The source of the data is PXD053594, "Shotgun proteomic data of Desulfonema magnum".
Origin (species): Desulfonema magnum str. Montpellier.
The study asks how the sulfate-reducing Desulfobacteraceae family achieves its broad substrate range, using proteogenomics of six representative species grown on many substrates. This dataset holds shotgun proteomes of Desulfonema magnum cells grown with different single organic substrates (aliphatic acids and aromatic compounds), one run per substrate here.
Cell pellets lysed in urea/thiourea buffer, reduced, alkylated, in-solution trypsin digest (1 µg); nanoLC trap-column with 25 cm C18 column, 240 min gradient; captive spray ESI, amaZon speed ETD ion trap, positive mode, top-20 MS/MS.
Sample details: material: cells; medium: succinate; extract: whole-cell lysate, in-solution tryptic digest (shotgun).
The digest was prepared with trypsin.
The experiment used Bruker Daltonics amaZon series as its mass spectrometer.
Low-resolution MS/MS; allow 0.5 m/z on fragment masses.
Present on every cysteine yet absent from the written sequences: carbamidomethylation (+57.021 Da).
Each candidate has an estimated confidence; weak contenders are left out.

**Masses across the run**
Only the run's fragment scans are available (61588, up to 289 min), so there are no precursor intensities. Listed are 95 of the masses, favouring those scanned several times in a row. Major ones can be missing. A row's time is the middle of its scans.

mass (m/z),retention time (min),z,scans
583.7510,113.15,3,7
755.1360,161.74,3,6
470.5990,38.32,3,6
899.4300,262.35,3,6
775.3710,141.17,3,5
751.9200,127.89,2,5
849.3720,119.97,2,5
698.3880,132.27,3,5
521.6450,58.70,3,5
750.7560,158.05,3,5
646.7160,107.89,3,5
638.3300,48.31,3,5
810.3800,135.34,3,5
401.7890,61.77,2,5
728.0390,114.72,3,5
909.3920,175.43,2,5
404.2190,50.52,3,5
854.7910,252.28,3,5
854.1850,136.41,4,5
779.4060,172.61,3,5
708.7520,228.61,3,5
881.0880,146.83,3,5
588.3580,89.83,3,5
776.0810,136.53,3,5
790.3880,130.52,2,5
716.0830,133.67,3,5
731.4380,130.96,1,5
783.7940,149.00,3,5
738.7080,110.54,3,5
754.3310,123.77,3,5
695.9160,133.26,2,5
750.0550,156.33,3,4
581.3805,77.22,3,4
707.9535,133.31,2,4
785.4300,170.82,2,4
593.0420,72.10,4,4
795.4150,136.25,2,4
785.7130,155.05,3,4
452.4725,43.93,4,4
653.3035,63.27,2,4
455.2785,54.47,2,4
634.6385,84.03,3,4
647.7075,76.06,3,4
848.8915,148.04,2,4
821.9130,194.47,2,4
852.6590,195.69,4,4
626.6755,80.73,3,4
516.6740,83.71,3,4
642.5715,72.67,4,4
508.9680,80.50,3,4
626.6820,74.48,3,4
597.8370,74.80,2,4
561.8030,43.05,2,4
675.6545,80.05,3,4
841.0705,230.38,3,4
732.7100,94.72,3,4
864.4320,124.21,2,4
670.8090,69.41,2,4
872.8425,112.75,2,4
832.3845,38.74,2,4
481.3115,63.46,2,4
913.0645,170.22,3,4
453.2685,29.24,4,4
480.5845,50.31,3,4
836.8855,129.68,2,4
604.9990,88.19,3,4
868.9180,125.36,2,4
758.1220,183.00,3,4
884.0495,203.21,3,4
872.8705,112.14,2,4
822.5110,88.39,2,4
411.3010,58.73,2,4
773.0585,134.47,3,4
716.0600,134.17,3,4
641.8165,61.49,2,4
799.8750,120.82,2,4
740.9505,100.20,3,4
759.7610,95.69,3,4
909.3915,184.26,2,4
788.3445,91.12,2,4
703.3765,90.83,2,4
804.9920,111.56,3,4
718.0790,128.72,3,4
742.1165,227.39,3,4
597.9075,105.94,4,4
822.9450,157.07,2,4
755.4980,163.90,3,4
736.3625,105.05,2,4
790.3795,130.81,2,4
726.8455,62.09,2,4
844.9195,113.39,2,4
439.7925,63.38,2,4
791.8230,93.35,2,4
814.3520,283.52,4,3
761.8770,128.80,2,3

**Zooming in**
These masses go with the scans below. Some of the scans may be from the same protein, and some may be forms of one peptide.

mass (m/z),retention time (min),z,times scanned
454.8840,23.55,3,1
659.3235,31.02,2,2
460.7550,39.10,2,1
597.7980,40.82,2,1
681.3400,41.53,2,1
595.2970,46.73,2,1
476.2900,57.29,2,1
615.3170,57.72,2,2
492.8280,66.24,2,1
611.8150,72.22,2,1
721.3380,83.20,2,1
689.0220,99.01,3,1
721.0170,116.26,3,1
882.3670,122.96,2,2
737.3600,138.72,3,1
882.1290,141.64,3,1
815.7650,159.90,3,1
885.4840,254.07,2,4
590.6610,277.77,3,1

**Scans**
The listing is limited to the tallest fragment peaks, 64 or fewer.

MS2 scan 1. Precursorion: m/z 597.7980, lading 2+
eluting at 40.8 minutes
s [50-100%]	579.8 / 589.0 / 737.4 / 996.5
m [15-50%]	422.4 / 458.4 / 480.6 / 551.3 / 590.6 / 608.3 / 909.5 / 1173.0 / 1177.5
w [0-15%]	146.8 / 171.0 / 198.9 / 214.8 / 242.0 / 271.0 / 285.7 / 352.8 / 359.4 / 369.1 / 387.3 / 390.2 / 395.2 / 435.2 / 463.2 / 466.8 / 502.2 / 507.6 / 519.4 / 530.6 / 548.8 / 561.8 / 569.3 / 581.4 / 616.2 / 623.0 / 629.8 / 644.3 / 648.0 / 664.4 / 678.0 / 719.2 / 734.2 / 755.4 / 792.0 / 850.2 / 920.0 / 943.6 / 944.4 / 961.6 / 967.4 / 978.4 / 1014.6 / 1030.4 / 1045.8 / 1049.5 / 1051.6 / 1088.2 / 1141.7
Assigned peaks:
m/z 359.4: a4
m/z 387.3: b4
m/z 422.4: y3
m/z 458.4: b5
m/z 551.3: y4
m/z 569.3: b6-H2O
m/z 589.0: precursor-H2O(2+)
m/z 608.3: y5
m/z 644.3: b7
m/z 737.4: y6
m/z 755.4: b8-H2O
m/z 909.5: y8
m/z 978.4: y9-H2O
m/z 996.5: y9
First choice: VVSTAEGEFQK (99%)
From: CO-methylating acetyl-CoA synthase (cdhC, A0A975BGZ4)

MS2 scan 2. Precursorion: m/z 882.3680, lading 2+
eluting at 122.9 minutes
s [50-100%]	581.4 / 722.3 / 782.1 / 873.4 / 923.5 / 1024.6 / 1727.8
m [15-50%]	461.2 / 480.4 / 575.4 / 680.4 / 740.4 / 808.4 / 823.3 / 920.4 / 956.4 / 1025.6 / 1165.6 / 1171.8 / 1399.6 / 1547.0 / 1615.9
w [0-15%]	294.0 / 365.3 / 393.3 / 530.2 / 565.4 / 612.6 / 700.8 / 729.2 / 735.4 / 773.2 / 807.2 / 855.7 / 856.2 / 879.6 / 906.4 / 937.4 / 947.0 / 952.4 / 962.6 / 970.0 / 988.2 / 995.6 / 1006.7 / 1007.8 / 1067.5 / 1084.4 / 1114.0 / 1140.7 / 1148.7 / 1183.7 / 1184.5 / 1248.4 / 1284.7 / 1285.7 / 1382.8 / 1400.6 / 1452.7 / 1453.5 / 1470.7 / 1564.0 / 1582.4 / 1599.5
Assigned peaks:
m/z 365.3: y3
m/z 461.2: b4-H2O
m/z 480.4: y4
m/z 575.4: b5-H2O
m/z 581.4: y5
m/z 680.4: y6
m/z 722.3: b6-H2O
m/z 740.4: b6
m/z 808.4: y7
m/z 823.3: b7-H2O
m/z 873.4: precursor-H2O(2+)
m/z 923.5: y8
m/z 956.4: b8
m/z 1006.7: y9-H2O
m/z 1007.8: y9-H2O iso1
m/z 1024.6: y9
m/z 1025.6: y9 iso1
m/z 1067.5: b9-NH3
m/z 1084.4: b9
m/z 1165.6: b10-H2O
m/z 1171.8: y10
m/z 1183.7: b10
m/z 1184.5: b10 iso1
m/z 1284.7: b11
m/z 1285.7: y11
m/z 1382.8: y12-H2O or b12-NH3
m/z 1399.6: b12
m/z 1452.7: b13-H2O
m/z 1453.5: b13-H2O iso1
m/z 1470.7: b13
First choice: EAYDNFTDQVTDAFK (99%)
From: Uncharacterized protein (dnm_047790, A0A975BND6)

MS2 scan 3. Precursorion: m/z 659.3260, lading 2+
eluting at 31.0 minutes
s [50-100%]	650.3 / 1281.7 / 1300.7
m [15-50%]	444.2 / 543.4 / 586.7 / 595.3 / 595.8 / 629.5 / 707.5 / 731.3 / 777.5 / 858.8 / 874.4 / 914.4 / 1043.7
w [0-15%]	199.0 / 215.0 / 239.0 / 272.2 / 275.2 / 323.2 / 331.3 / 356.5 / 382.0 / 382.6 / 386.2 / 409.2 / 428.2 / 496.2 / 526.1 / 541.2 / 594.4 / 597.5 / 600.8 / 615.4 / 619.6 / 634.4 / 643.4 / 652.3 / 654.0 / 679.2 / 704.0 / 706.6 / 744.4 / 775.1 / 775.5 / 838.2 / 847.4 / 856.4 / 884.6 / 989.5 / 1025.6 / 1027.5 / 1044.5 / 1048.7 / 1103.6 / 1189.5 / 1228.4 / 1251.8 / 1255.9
Assigned peaks:
m/z 199.0: b2-NH3
m/z 272.2: b5(2+)
m/z 275.2: y2
m/z 386.2: y3-H2O
m/z 444.2: b4
m/z 541.2: y4
m/z 543.4: b5
m/z 595.3: y10(2+)
m/z 650.3: precursor-H2O(2+)
m/z 775.5: y6
m/z 777.5: b7
m/z 856.4: y7-H2O
m/z 874.4: y7
m/z 914.4: b8
m/z 989.5: y8
m/z 1025.6: b9-H2O
m/z 1043.7: b9
m/z 1044.5: b9 iso1
m/z 1189.5: y10
First choice: KSLDVFSHEQK (99%)
From: Uncharacterized protein (dnm_047790, A0A975BND6)

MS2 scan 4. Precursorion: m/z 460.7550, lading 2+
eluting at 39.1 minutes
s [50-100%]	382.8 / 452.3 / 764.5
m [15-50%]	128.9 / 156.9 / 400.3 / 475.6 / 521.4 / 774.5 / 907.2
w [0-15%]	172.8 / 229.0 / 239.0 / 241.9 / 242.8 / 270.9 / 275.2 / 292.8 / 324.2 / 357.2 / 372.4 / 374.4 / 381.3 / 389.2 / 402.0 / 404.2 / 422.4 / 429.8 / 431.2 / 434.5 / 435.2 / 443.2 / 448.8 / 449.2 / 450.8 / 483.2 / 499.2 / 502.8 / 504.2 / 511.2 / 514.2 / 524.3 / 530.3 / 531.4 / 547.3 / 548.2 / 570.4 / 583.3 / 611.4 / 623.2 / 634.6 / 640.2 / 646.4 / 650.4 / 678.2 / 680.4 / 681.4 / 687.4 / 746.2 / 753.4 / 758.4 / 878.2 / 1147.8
Assigned peaks:
m/z 275.2: y2
m/z 357.2: y3-NH3
m/z 374.4: y3
m/z 382.8: y6(2+)
m/z 400.3: b4
m/z 521.4: y4
m/z 530.3: b5-NH3
m/z 547.3: b5
m/z 646.4: b6
m/z 650.4: y5
m/z 764.5: y6
m/z 774.5: b7
First choice: GVNEFVQK (99%)
From: CO-methylating acetyl-CoA synthase (cdhC, A0A975BGZ4)

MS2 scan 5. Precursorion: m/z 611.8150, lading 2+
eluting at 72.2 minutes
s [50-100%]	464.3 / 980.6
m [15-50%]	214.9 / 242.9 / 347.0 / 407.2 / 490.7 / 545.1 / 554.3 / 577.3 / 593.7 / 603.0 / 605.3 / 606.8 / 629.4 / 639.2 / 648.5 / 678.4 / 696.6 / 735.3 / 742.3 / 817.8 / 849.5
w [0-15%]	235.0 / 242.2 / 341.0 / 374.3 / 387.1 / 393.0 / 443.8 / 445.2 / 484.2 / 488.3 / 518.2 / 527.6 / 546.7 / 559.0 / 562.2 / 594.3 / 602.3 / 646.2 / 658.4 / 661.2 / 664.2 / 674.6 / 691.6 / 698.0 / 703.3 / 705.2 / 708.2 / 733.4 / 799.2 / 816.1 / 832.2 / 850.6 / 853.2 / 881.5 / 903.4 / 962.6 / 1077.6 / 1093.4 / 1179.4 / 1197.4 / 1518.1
Assigned peaks:
m/z 242.9: b2
m/z 374.3: b3
m/z 407.2: y3
m/z 464.3: y4
m/z 488.3: b4
m/z 490.7: y9(2+)
m/z 577.3: y5
m/z 603.0: precursor-H2O(2+)
m/z 629.4: b6-NH3
m/z 646.2: b6
m/z 648.5: y6
m/z 735.3: y7
m/z 742.3: b7-NH3
m/z 849.5: y8
m/z 850.6: y8 iso1
m/z 962.6: y9-H2O
m/z 980.6: y9
First choice: IEMNSAIGPYK (99%)
From: Glutamate dehydrogenase (gdhA, A0A975BRN9)

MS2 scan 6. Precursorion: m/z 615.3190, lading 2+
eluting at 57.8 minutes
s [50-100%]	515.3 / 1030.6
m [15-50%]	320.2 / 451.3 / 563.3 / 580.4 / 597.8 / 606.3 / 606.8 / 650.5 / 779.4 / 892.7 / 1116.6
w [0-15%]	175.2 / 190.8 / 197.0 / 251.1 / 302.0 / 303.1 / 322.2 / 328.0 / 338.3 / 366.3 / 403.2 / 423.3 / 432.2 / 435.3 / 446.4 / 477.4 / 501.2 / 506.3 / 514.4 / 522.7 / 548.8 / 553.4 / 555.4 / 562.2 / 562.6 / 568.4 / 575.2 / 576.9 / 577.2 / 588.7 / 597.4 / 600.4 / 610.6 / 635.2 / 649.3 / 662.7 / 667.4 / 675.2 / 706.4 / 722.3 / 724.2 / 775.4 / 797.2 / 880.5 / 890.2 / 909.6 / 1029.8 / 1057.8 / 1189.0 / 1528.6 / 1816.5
Assigned peaks:
m/z 175.2: y1
m/z 320.2: b3-H2O
m/z 322.2: y2
m/z 338.3: b3
m/z 423.3: a4
m/z 435.3: y3
m/z 451.3: b4
m/z 506.3: y4
m/z 515.3: y9(2+)
m/z 562.2: b5-H2O
m/z 563.3: y5
m/z 580.4: b5
m/z 606.8: precursor-H2O(2+)
m/z 649.3: b6-H2O
m/z 650.5: y6
m/z 667.4: b6
m/z 706.4: b7-H2O
m/z 724.2: b7
m/z 779.4: y7
m/z 880.5: a9
m/z 892.7: y8
m/z 1116.6: y10
First choice: ISHIESGAIFR (99%)
From: Adenylate kinase (adk, A0A975BKU8)

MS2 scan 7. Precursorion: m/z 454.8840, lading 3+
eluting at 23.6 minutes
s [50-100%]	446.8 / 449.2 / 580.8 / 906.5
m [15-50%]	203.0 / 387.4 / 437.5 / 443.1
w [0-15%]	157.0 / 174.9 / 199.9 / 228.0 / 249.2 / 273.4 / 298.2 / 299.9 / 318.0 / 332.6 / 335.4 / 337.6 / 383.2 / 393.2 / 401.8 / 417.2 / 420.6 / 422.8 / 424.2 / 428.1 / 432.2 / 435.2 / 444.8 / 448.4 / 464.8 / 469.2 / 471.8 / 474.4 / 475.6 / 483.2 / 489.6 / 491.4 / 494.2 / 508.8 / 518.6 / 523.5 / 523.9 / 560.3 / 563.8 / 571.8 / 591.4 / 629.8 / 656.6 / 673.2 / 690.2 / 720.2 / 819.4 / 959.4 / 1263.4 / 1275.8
Assigned peaks:
m/z 157.0: y1-H2O
m/z 203.0: b2
m/z 318.0: b3
m/z 401.8: y7(2+)
m/z 428.1: b4-H2O
m/z 449.2: precursor-H2O(3+)
m/z 523.5: y9(2+)
m/z 580.8: y10(2+)
m/z 690.2: b6
m/z 819.4: b7
m/z 1275.8: y11
First choice: SDDQDEEAIGKR (99%)
From: Adenylate kinase (adk, A0A975BKU8)

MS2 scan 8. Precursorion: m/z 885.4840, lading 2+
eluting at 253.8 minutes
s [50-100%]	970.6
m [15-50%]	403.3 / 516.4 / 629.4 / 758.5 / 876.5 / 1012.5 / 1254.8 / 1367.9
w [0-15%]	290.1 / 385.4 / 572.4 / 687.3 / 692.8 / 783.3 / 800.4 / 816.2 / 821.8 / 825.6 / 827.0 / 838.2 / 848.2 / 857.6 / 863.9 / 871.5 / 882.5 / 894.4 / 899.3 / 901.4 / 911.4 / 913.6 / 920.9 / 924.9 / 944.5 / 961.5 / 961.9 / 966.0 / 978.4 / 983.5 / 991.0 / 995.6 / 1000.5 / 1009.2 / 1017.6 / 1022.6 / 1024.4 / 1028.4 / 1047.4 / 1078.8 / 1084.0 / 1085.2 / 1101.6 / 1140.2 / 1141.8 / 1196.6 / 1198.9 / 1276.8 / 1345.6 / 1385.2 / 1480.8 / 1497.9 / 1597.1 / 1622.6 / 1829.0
Assigned peaks:
m/z 290.1: y2
m/z 403.3: y3
m/z 516.4: y4
m/z 572.4: b6
m/z 629.4: y5
m/z 687.3: b7
m/z 758.5: y6
m/z 783.3: b8-NH3
m/z 800.4: b8
m/z 871.5: y7
m/z 876.5: precursor-H2O(2+)
m/z 882.5: b9-NH3
m/z 970.6: y8
m/z 995.6: b10-NH3
m/z 1012.5: b10
m/z 1141.8: b11
m/z 1198.9: y10
m/z 1254.8: b12
m/z 1367.9: b13
m/z 1480.8: b14
First choice: AANMALDIVIEIILDR (99%)
From: Adenylate kinase (adk, A0A975BKU8)

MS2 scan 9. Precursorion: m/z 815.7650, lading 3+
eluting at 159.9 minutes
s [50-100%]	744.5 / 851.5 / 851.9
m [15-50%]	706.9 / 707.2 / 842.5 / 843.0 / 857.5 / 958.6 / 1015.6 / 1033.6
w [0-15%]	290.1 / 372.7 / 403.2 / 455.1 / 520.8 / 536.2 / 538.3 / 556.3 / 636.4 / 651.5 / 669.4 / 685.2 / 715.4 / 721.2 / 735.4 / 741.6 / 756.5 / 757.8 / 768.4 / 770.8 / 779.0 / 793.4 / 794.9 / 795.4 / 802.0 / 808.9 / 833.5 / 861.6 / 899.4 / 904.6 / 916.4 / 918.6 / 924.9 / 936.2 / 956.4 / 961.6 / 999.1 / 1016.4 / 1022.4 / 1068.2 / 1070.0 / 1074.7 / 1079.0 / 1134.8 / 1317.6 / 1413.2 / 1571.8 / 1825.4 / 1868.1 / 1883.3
Assigned peaks:
m/z 290.1: y2
m/z 372.7: y6(2+)
m/z 403.2: y3
m/z 706.9: y12(2+)
m/z 735.4: b13-H2O(2+)
m/z 744.5: y6
m/z 756.5: y13(2+)
m/z 793.4: a7
m/z 795.4: b14(2+)
m/z 842.5: b15-H2O(2+)
m/z 851.5: b15(2+)
m/z 857.5: y7
m/z 861.6: y15-H2O(2+)
m/z 899.4: y16(2+)
m/z 916.4: b8-H2O
m/z 958.6: y8
m/z 1015.6: b9-H2O
m/z 1016.4: b9-H2O iso1
m/z 1022.4: b18(2+)
m/z 1033.6: b9
m/z 1068.2: y19-H2O(2+)
m/z 1571.8: b14-NH3
First choice: EYIDKGDLVPDEITIPMILDR (99%)
From: Adenylate kinase (adk, A0A975BKU8)

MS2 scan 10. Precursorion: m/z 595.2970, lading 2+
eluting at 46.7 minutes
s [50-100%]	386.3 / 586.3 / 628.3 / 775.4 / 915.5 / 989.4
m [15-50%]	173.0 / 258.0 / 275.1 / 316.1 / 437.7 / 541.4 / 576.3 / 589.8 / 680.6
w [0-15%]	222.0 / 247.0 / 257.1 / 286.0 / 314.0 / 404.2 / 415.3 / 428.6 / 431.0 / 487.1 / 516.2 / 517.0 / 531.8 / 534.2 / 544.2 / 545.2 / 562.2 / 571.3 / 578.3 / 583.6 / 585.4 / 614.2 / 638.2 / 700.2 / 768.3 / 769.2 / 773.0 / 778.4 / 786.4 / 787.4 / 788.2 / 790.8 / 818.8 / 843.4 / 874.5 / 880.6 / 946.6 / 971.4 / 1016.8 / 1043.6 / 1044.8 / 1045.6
Relative to scan 3, this peptide measures about 128.06 Da lighter. The peaks in common include that scan's y2, y4, y6, y7 and y8. Moved by the same mass: that scan's b4 to 316.1 (b3 here), b5 to 415.3 (b4 here), b8 to 786.4 (b7 here), b9 to 915.5 (b8 here).
Assigned peaks:
m/z 257.1: y2-H2O
m/z 275.1: y2
m/z 316.1: b3
m/z 386.3: y3-H2O
m/z 404.2: y3
m/z 415.3: b4
m/z 437.7: y7(2+)
m/z 541.4: y4
m/z 586.3: precursor-H2O(2+)
m/z 628.3: y5
m/z 768.3: b7-H2O
m/z 775.4: y6
m/z 786.4: b7
m/z 874.5: y7
m/z 915.5: b8
m/z 989.4: y8
m/z 1043.6: b9
First choice: SLDVFSHEQK (99%)
From: Uncharacterized protein (dnm_047790, A0A975BND6)

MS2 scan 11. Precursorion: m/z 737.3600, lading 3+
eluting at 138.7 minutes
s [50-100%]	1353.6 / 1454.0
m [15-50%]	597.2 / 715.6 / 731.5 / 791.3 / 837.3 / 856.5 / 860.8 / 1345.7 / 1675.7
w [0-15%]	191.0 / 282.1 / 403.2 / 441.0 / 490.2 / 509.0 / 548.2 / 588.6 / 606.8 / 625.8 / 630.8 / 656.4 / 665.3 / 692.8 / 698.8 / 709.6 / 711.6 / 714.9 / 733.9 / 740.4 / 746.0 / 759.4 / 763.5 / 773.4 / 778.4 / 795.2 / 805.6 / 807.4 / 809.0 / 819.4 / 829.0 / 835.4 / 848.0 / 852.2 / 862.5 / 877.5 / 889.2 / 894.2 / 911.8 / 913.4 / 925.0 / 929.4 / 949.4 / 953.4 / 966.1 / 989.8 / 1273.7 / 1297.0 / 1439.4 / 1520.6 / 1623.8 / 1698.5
Assigned peaks:
m/z 282.1: b3-H2O
m/z 403.2: y7(2+)
m/z 490.2: y4
m/z 731.5: precursor-H2O(3+)
m/z 733.9: y13(2+)
m/z 791.3: y14(2+)
m/z 805.6: y7
m/z 856.5: b8
m/z 860.8: b16(2+)
m/z 862.5: y8
m/z 911.8: y16(2+)
m/z 925.0: b17(2+)
m/z 953.4: b18(2+) or b9
m/z 1353.6: y12
First choice: VTVSEINIPCSFGPAFEGER isolated at M+1 (85%)
From: CO-methylating acetyl-CoA synthase (cdhC, A0A975BGZ4)

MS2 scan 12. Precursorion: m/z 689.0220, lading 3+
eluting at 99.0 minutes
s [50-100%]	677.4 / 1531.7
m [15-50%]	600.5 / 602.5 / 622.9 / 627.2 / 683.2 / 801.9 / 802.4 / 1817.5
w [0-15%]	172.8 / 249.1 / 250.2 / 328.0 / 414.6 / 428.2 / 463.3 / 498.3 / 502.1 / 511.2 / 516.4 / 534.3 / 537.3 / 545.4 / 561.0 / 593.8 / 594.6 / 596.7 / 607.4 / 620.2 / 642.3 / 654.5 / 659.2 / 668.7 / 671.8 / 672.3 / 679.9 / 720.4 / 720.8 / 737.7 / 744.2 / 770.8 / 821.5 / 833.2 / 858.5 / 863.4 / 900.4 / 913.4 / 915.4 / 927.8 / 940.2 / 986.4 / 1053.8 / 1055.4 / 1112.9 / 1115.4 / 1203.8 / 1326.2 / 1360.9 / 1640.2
Assigned peaks:
m/z 249.1: b2
m/z 414.6: y8(2+)
m/z 428.2: y4
m/z 463.3: b4
m/z 516.4: b5-H2O
m/z 534.3: b5
m/z 537.3: y11(2+)
m/z 600.5: y20-H2O(3+)
m/z 622.9: y14(2+)
m/z 672.3: b7-H2O
m/z 683.2: precursor-H2O(3+)
m/z 737.7: y16(2+)
m/z 801.9: y18(2+)
m/z 821.5: b8
m/z 858.5: y19(2+)
m/z 915.4: y9
m/z 1531.7: y17
First choice: FTTLAGVMGGGASSPGFVGHSK (99%)
From: CO-methylating acetyl-CoA synthase (cdhC, A0A975BGZ4)

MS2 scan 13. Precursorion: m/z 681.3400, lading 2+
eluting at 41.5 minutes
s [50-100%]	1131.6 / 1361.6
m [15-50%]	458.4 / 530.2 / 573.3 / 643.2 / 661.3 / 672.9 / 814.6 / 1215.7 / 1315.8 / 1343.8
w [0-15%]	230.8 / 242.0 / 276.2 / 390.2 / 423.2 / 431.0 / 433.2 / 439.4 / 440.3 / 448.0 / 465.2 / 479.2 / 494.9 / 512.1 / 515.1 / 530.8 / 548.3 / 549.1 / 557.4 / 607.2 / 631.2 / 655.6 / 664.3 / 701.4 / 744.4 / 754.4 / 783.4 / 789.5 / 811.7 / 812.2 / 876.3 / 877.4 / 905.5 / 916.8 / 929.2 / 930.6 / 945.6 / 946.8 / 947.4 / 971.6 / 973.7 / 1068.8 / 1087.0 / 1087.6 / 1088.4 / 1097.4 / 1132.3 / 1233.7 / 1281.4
Assigned peaks:
m/z 276.2: y2
m/z 433.2: b4
m/z 530.2: b5-H2O
m/z 548.3: b5
m/z 573.3: y5
m/z 643.2: b6-H2O
m/z 661.3: b6
m/z 701.4: y6
m/z 789.5: b7
m/z 814.6: y7
m/z 876.3: b8
m/z 1131.6: y10
m/z 1215.7: b11
First choice: TESDDLKSPIEK (99%)
From: Uncharacterized protein (dnm_047790, A0A975BND6)

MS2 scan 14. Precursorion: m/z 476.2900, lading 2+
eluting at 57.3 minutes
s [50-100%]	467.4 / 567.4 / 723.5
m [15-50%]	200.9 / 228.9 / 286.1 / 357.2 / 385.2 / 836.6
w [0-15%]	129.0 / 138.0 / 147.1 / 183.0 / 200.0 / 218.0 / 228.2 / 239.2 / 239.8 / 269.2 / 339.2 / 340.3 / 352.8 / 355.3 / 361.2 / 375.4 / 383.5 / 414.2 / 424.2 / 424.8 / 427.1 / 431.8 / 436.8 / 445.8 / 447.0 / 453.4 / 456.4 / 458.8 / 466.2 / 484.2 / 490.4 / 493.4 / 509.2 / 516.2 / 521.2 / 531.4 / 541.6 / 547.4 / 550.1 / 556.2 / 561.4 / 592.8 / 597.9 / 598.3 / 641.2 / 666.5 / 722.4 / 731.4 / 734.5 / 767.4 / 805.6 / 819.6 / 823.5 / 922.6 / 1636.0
Assigned peaks:
m/z 129.0: y1-H2O
m/z 147.1: y1
m/z 200.9: a2 or y2-NH3
m/z 218.0: y2
m/z 228.9: b2
m/z 286.1: b3
m/z 355.3: y3
m/z 357.2: a4
m/z 385.2: b4
m/z 466.2: b5-H2O
m/z 467.4: precursor-H2O(2+)
m/z 484.2: b5
m/z 567.4: y5
m/z 666.5: y6
m/z 723.5: y7
m/z 734.5: b7
m/z 805.6: b8
m/z 819.6: y8-NH3
m/z 836.6: y8
First choice: DLGVVLHAK (99%)
From: CO-methylating acetyl-CoA synthase (cdhC, A0A975BGZ4)

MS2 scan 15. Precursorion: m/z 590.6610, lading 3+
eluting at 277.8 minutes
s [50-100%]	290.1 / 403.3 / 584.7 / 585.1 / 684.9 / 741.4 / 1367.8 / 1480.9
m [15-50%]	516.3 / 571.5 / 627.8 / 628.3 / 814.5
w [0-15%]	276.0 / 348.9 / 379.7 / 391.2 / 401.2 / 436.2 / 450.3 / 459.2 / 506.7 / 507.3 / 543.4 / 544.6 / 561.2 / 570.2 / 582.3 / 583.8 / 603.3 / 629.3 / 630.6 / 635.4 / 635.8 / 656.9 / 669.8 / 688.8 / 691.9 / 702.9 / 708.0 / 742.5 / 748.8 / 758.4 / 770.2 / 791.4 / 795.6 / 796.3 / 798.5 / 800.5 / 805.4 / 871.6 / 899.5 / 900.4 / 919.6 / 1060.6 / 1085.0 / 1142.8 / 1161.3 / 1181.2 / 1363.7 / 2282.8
Same neutral mass as scan 8, at another charge, but 24 min later. Recurring here: scan 8's b8, b13, b14, y2, y3, y4, y6 and y7.
Assigned peaks:
m/z 290.1: y2
m/z 379.7: y6(2+)
m/z 403.3: y3
m/z 436.2: y7(2+)
m/z 450.3: b9(2+)
m/z 459.2: b5
m/z 506.7: b10(2+)
m/z 516.3: y4
m/z 571.5: b11(2+)
m/z 584.7: precursor-H2O(3+)
m/z 628.3: b12(2+)
m/z 656.9: y11(2+)
m/z 684.9: b13(2+)
m/z 691.9: y12(2+)
m/z 741.4: b14(2+)
m/z 748.8: y13-H2O(2+) or y13-NH3(2+)
m/z 758.4: y6
m/z 798.5: b15(2+)
m/z 800.5: b8
m/z 805.4: y14-H2O(2+)
m/z 814.5: y14(2+)
m/z 871.6: y7
m/z 899.5: b9
m/z 1367.8: b13
m/z 1480.9: b14
First choice: AANMALDIVIEIILDR (99%)
From: Adenylate kinase (adk, A0A975BKU8)

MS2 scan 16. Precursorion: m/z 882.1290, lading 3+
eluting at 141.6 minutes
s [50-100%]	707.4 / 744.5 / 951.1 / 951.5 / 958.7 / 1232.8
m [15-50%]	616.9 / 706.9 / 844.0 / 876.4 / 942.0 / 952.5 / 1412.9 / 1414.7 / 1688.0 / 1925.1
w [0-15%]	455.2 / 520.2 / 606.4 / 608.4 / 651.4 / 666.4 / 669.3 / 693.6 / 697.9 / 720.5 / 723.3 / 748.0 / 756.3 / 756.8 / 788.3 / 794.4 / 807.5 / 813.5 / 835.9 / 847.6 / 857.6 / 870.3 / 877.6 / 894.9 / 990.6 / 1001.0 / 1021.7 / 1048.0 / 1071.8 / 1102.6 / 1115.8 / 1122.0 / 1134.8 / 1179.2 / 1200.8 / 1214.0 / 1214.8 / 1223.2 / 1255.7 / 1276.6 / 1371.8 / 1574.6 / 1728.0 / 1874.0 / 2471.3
Relative to scan 9, the neutral mass is about 199.09 Da heavier. Shared peaks include that scan's y6, y7, y8, y12(2+) and y13(2+). Moved by the same mass, divided by the ion's charge: scan 9's b9 to 1232.8 (b11 here), b14(2+) to 894.9 (b16(2+) here), b15(2+) to 951.1 (b17(2+) here), b18(2+) to 1122.0 (b20(2+) here).
Assigned peaks:
m/z 616.9: b11(2+)
m/z 697.9: y12-H2O(2+)
m/z 707.4: y12(2+)
m/z 720.5: b6
m/z 723.3: b13(2+)
m/z 744.5: y6
m/z 756.8: y13(2+)
m/z 844.0: b15(2+)
m/z 857.6: y7
m/z 870.3: y15(2+)
m/z 876.4: precursor-H2O(3+)
m/z 894.9: b16(2+)
m/z 942.0: b17-H2O(2+)
m/z 951.1: b17(2+)
m/z 958.7: y8
m/z 990.6: b18-H2O(2+)
m/z 1071.8: y9
m/z 1115.8: b10-H2O
m/z 1122.0: b20(2+)
m/z 1200.8: y10
m/z 1223.2: y21(2+)
m/z 1232.8: b11
m/z 1412.9: y12
m/z 1925.1: y17
First choice: AKEYIDKGDLVPDEITIPMILDR (99%)
From: Adenylate kinase (adk, A0A975BKU8)

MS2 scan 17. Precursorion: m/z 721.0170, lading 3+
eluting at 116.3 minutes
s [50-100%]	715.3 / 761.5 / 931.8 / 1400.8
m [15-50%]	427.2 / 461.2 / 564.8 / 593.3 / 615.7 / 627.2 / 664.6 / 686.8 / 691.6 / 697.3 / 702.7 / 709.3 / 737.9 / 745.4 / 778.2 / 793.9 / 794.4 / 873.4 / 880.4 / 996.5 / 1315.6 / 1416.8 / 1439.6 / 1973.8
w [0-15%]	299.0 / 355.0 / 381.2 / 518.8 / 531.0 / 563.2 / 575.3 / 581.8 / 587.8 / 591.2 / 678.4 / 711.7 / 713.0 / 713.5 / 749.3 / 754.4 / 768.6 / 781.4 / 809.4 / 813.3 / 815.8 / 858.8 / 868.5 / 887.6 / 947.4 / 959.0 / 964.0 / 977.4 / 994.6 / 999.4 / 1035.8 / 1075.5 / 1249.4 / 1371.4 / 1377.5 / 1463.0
Assigned peaks:
m/z 381.2: y7(2+)
m/z 518.8: y9(2+)
m/z 563.2: b10(2+)
m/z 593.3: y5
m/z 627.2: b11(2+)
m/z 664.6: y6 or y17(3+)
m/z 715.3: precursor-H2O(3+)
m/z 745.4: b7
m/z 761.5: y7
m/z 794.4: y14(2+)
m/z 813.3: b15(2+)
m/z 858.8: y15(2+)
m/z 931.8: y16(2+)
m/z 999.4: b18-H2O(2+) or b18-NH3(2+)
m/z 1400.8: b12
m/z 1416.8: y12
First choice: AVQFEIGWGHQFPAGEEMK (99%)
From: DUF4198 (dnm_086600, A0A975GT33)

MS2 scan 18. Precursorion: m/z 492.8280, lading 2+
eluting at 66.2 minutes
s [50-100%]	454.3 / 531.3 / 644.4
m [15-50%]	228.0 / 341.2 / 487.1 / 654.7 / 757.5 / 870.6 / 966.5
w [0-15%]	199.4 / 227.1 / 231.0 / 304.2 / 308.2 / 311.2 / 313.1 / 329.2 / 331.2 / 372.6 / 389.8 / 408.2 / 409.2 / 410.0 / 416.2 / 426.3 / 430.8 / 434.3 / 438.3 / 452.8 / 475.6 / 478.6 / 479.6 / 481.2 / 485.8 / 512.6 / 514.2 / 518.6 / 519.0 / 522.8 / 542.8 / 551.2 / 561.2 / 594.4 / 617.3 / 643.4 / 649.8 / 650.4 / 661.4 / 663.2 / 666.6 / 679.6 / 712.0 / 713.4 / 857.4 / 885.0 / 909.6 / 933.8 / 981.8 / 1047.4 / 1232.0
Assigned peaks:
m/z 228.0: b2
m/z 313.1: a3
m/z 341.2: b3
m/z 426.3: a4
m/z 454.3: b4
m/z 514.2: y4-NH3
m/z 531.3: y4
m/z 644.4: y5
m/z 757.5: y6
First choice: ARILRDLK (40%)
From: Ribonuclease G (dnm_052310, A0A975BPD3), if the peptide is right

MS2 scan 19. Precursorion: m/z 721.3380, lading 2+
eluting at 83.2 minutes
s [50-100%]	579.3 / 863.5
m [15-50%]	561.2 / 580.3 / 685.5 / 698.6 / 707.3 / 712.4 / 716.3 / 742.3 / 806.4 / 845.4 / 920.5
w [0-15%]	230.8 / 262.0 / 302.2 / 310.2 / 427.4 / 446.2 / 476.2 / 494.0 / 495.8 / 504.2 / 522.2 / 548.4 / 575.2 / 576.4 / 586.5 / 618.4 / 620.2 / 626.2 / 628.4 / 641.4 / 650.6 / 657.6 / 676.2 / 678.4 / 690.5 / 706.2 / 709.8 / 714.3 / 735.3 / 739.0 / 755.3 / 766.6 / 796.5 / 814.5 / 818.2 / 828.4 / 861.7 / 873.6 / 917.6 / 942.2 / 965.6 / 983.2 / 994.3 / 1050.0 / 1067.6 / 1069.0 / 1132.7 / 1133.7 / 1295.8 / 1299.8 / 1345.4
Assigned peaks:
m/z 310.2: y2
m/z 504.2: b5-H2O
m/z 522.2: b5
m/z 561.2: b6-H2O or y5-H2O
m/z 579.3: y5 or b6
m/z 618.4: b7-H2O
m/z 707.3: y6
m/z 712.4: precursor-H2O(2+)
m/z 735.3: b8
m/z 806.4: y7
m/z 845.4: b9-H2O
m/z 863.5: y8
m/z 920.5: y9
m/z 1067.6: y10
First choice: AAMTFGGVQPGDYK (99%)
From: CO-methylating acetyl-CoA synthase (cdhC, A0A975BGZ4)

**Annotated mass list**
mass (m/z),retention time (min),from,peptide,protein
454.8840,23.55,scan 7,SDDQDEEAIGKR,adk
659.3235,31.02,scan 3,KSLDVFSHEQK,Uncharacterized protein (A0A975BND6)
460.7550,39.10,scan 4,GVNEFVQK,cdhC
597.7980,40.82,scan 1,VVSTAEGEFQK,cdhC
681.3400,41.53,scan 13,TESDDLKSPIEK,Uncharacterized protein (A0A975BND6)
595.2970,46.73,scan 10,SLDVFSHEQK,Uncharacterized protein (A0A975BND6)
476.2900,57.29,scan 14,DLGVVLHAK,cdhC
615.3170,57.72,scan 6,ISHIESGAIFR,adk
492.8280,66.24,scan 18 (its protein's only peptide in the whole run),ARILRDLK (only a guess),"Ribonuclease G (A0A975BPD3), if the peptide is right (rests on one peptide)"
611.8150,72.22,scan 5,IEMNSAIGPYK,gdhA
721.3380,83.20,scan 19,AAMTFGGVQPGDYK,cdhC
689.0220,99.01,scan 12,FTTLAGVMGGGASSPGFVGHSK,cdhC
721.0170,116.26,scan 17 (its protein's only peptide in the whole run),AVQFEIGWGHQFPAGEEMK,DUF4198 (A0A975GT33) (rests on one peptide)
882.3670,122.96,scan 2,EAYDNFTDQVTDAFK,Uncharacterized protein (A0A975BND6)
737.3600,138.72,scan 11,VTVSEINIPCSFGPAFEGER isolated at M+1,cdhC
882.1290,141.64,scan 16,AKEYIDKGDLVPDEITIPMILDR,adk
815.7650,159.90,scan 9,EYIDKGDLVPDEITIPMILDR,adk
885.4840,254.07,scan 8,AANMALDIVIEIILDR,adk
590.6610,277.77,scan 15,AANMALDIVIEIILDR,adk

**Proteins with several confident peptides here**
- Scans 1, 4, 11, 12, 14 and 19: 6 peptides of CO-methylating acetyl-CoA synthase (cdhC, A0A975BGZ4). These scans cover residues 16-26, 229-242, 321-340, 451-459, 574-581 and 636-657 of its 737 residues.
- Scans 2, 3, 10 and 13: 4 peptides of Uncharacterized protein (dnm_047790, A0A975BND6). These scans cover residues 84-98, 114-124 and 192-203 of its 217 residues.
- Scans 6, 7, 8, 9, 15 and 16: 5 peptides of Adenylate kinase (adk, A0A975BKU8). These scans cover residues 26-36, 49-71, 102-117 and 163-174 of its 220 residues.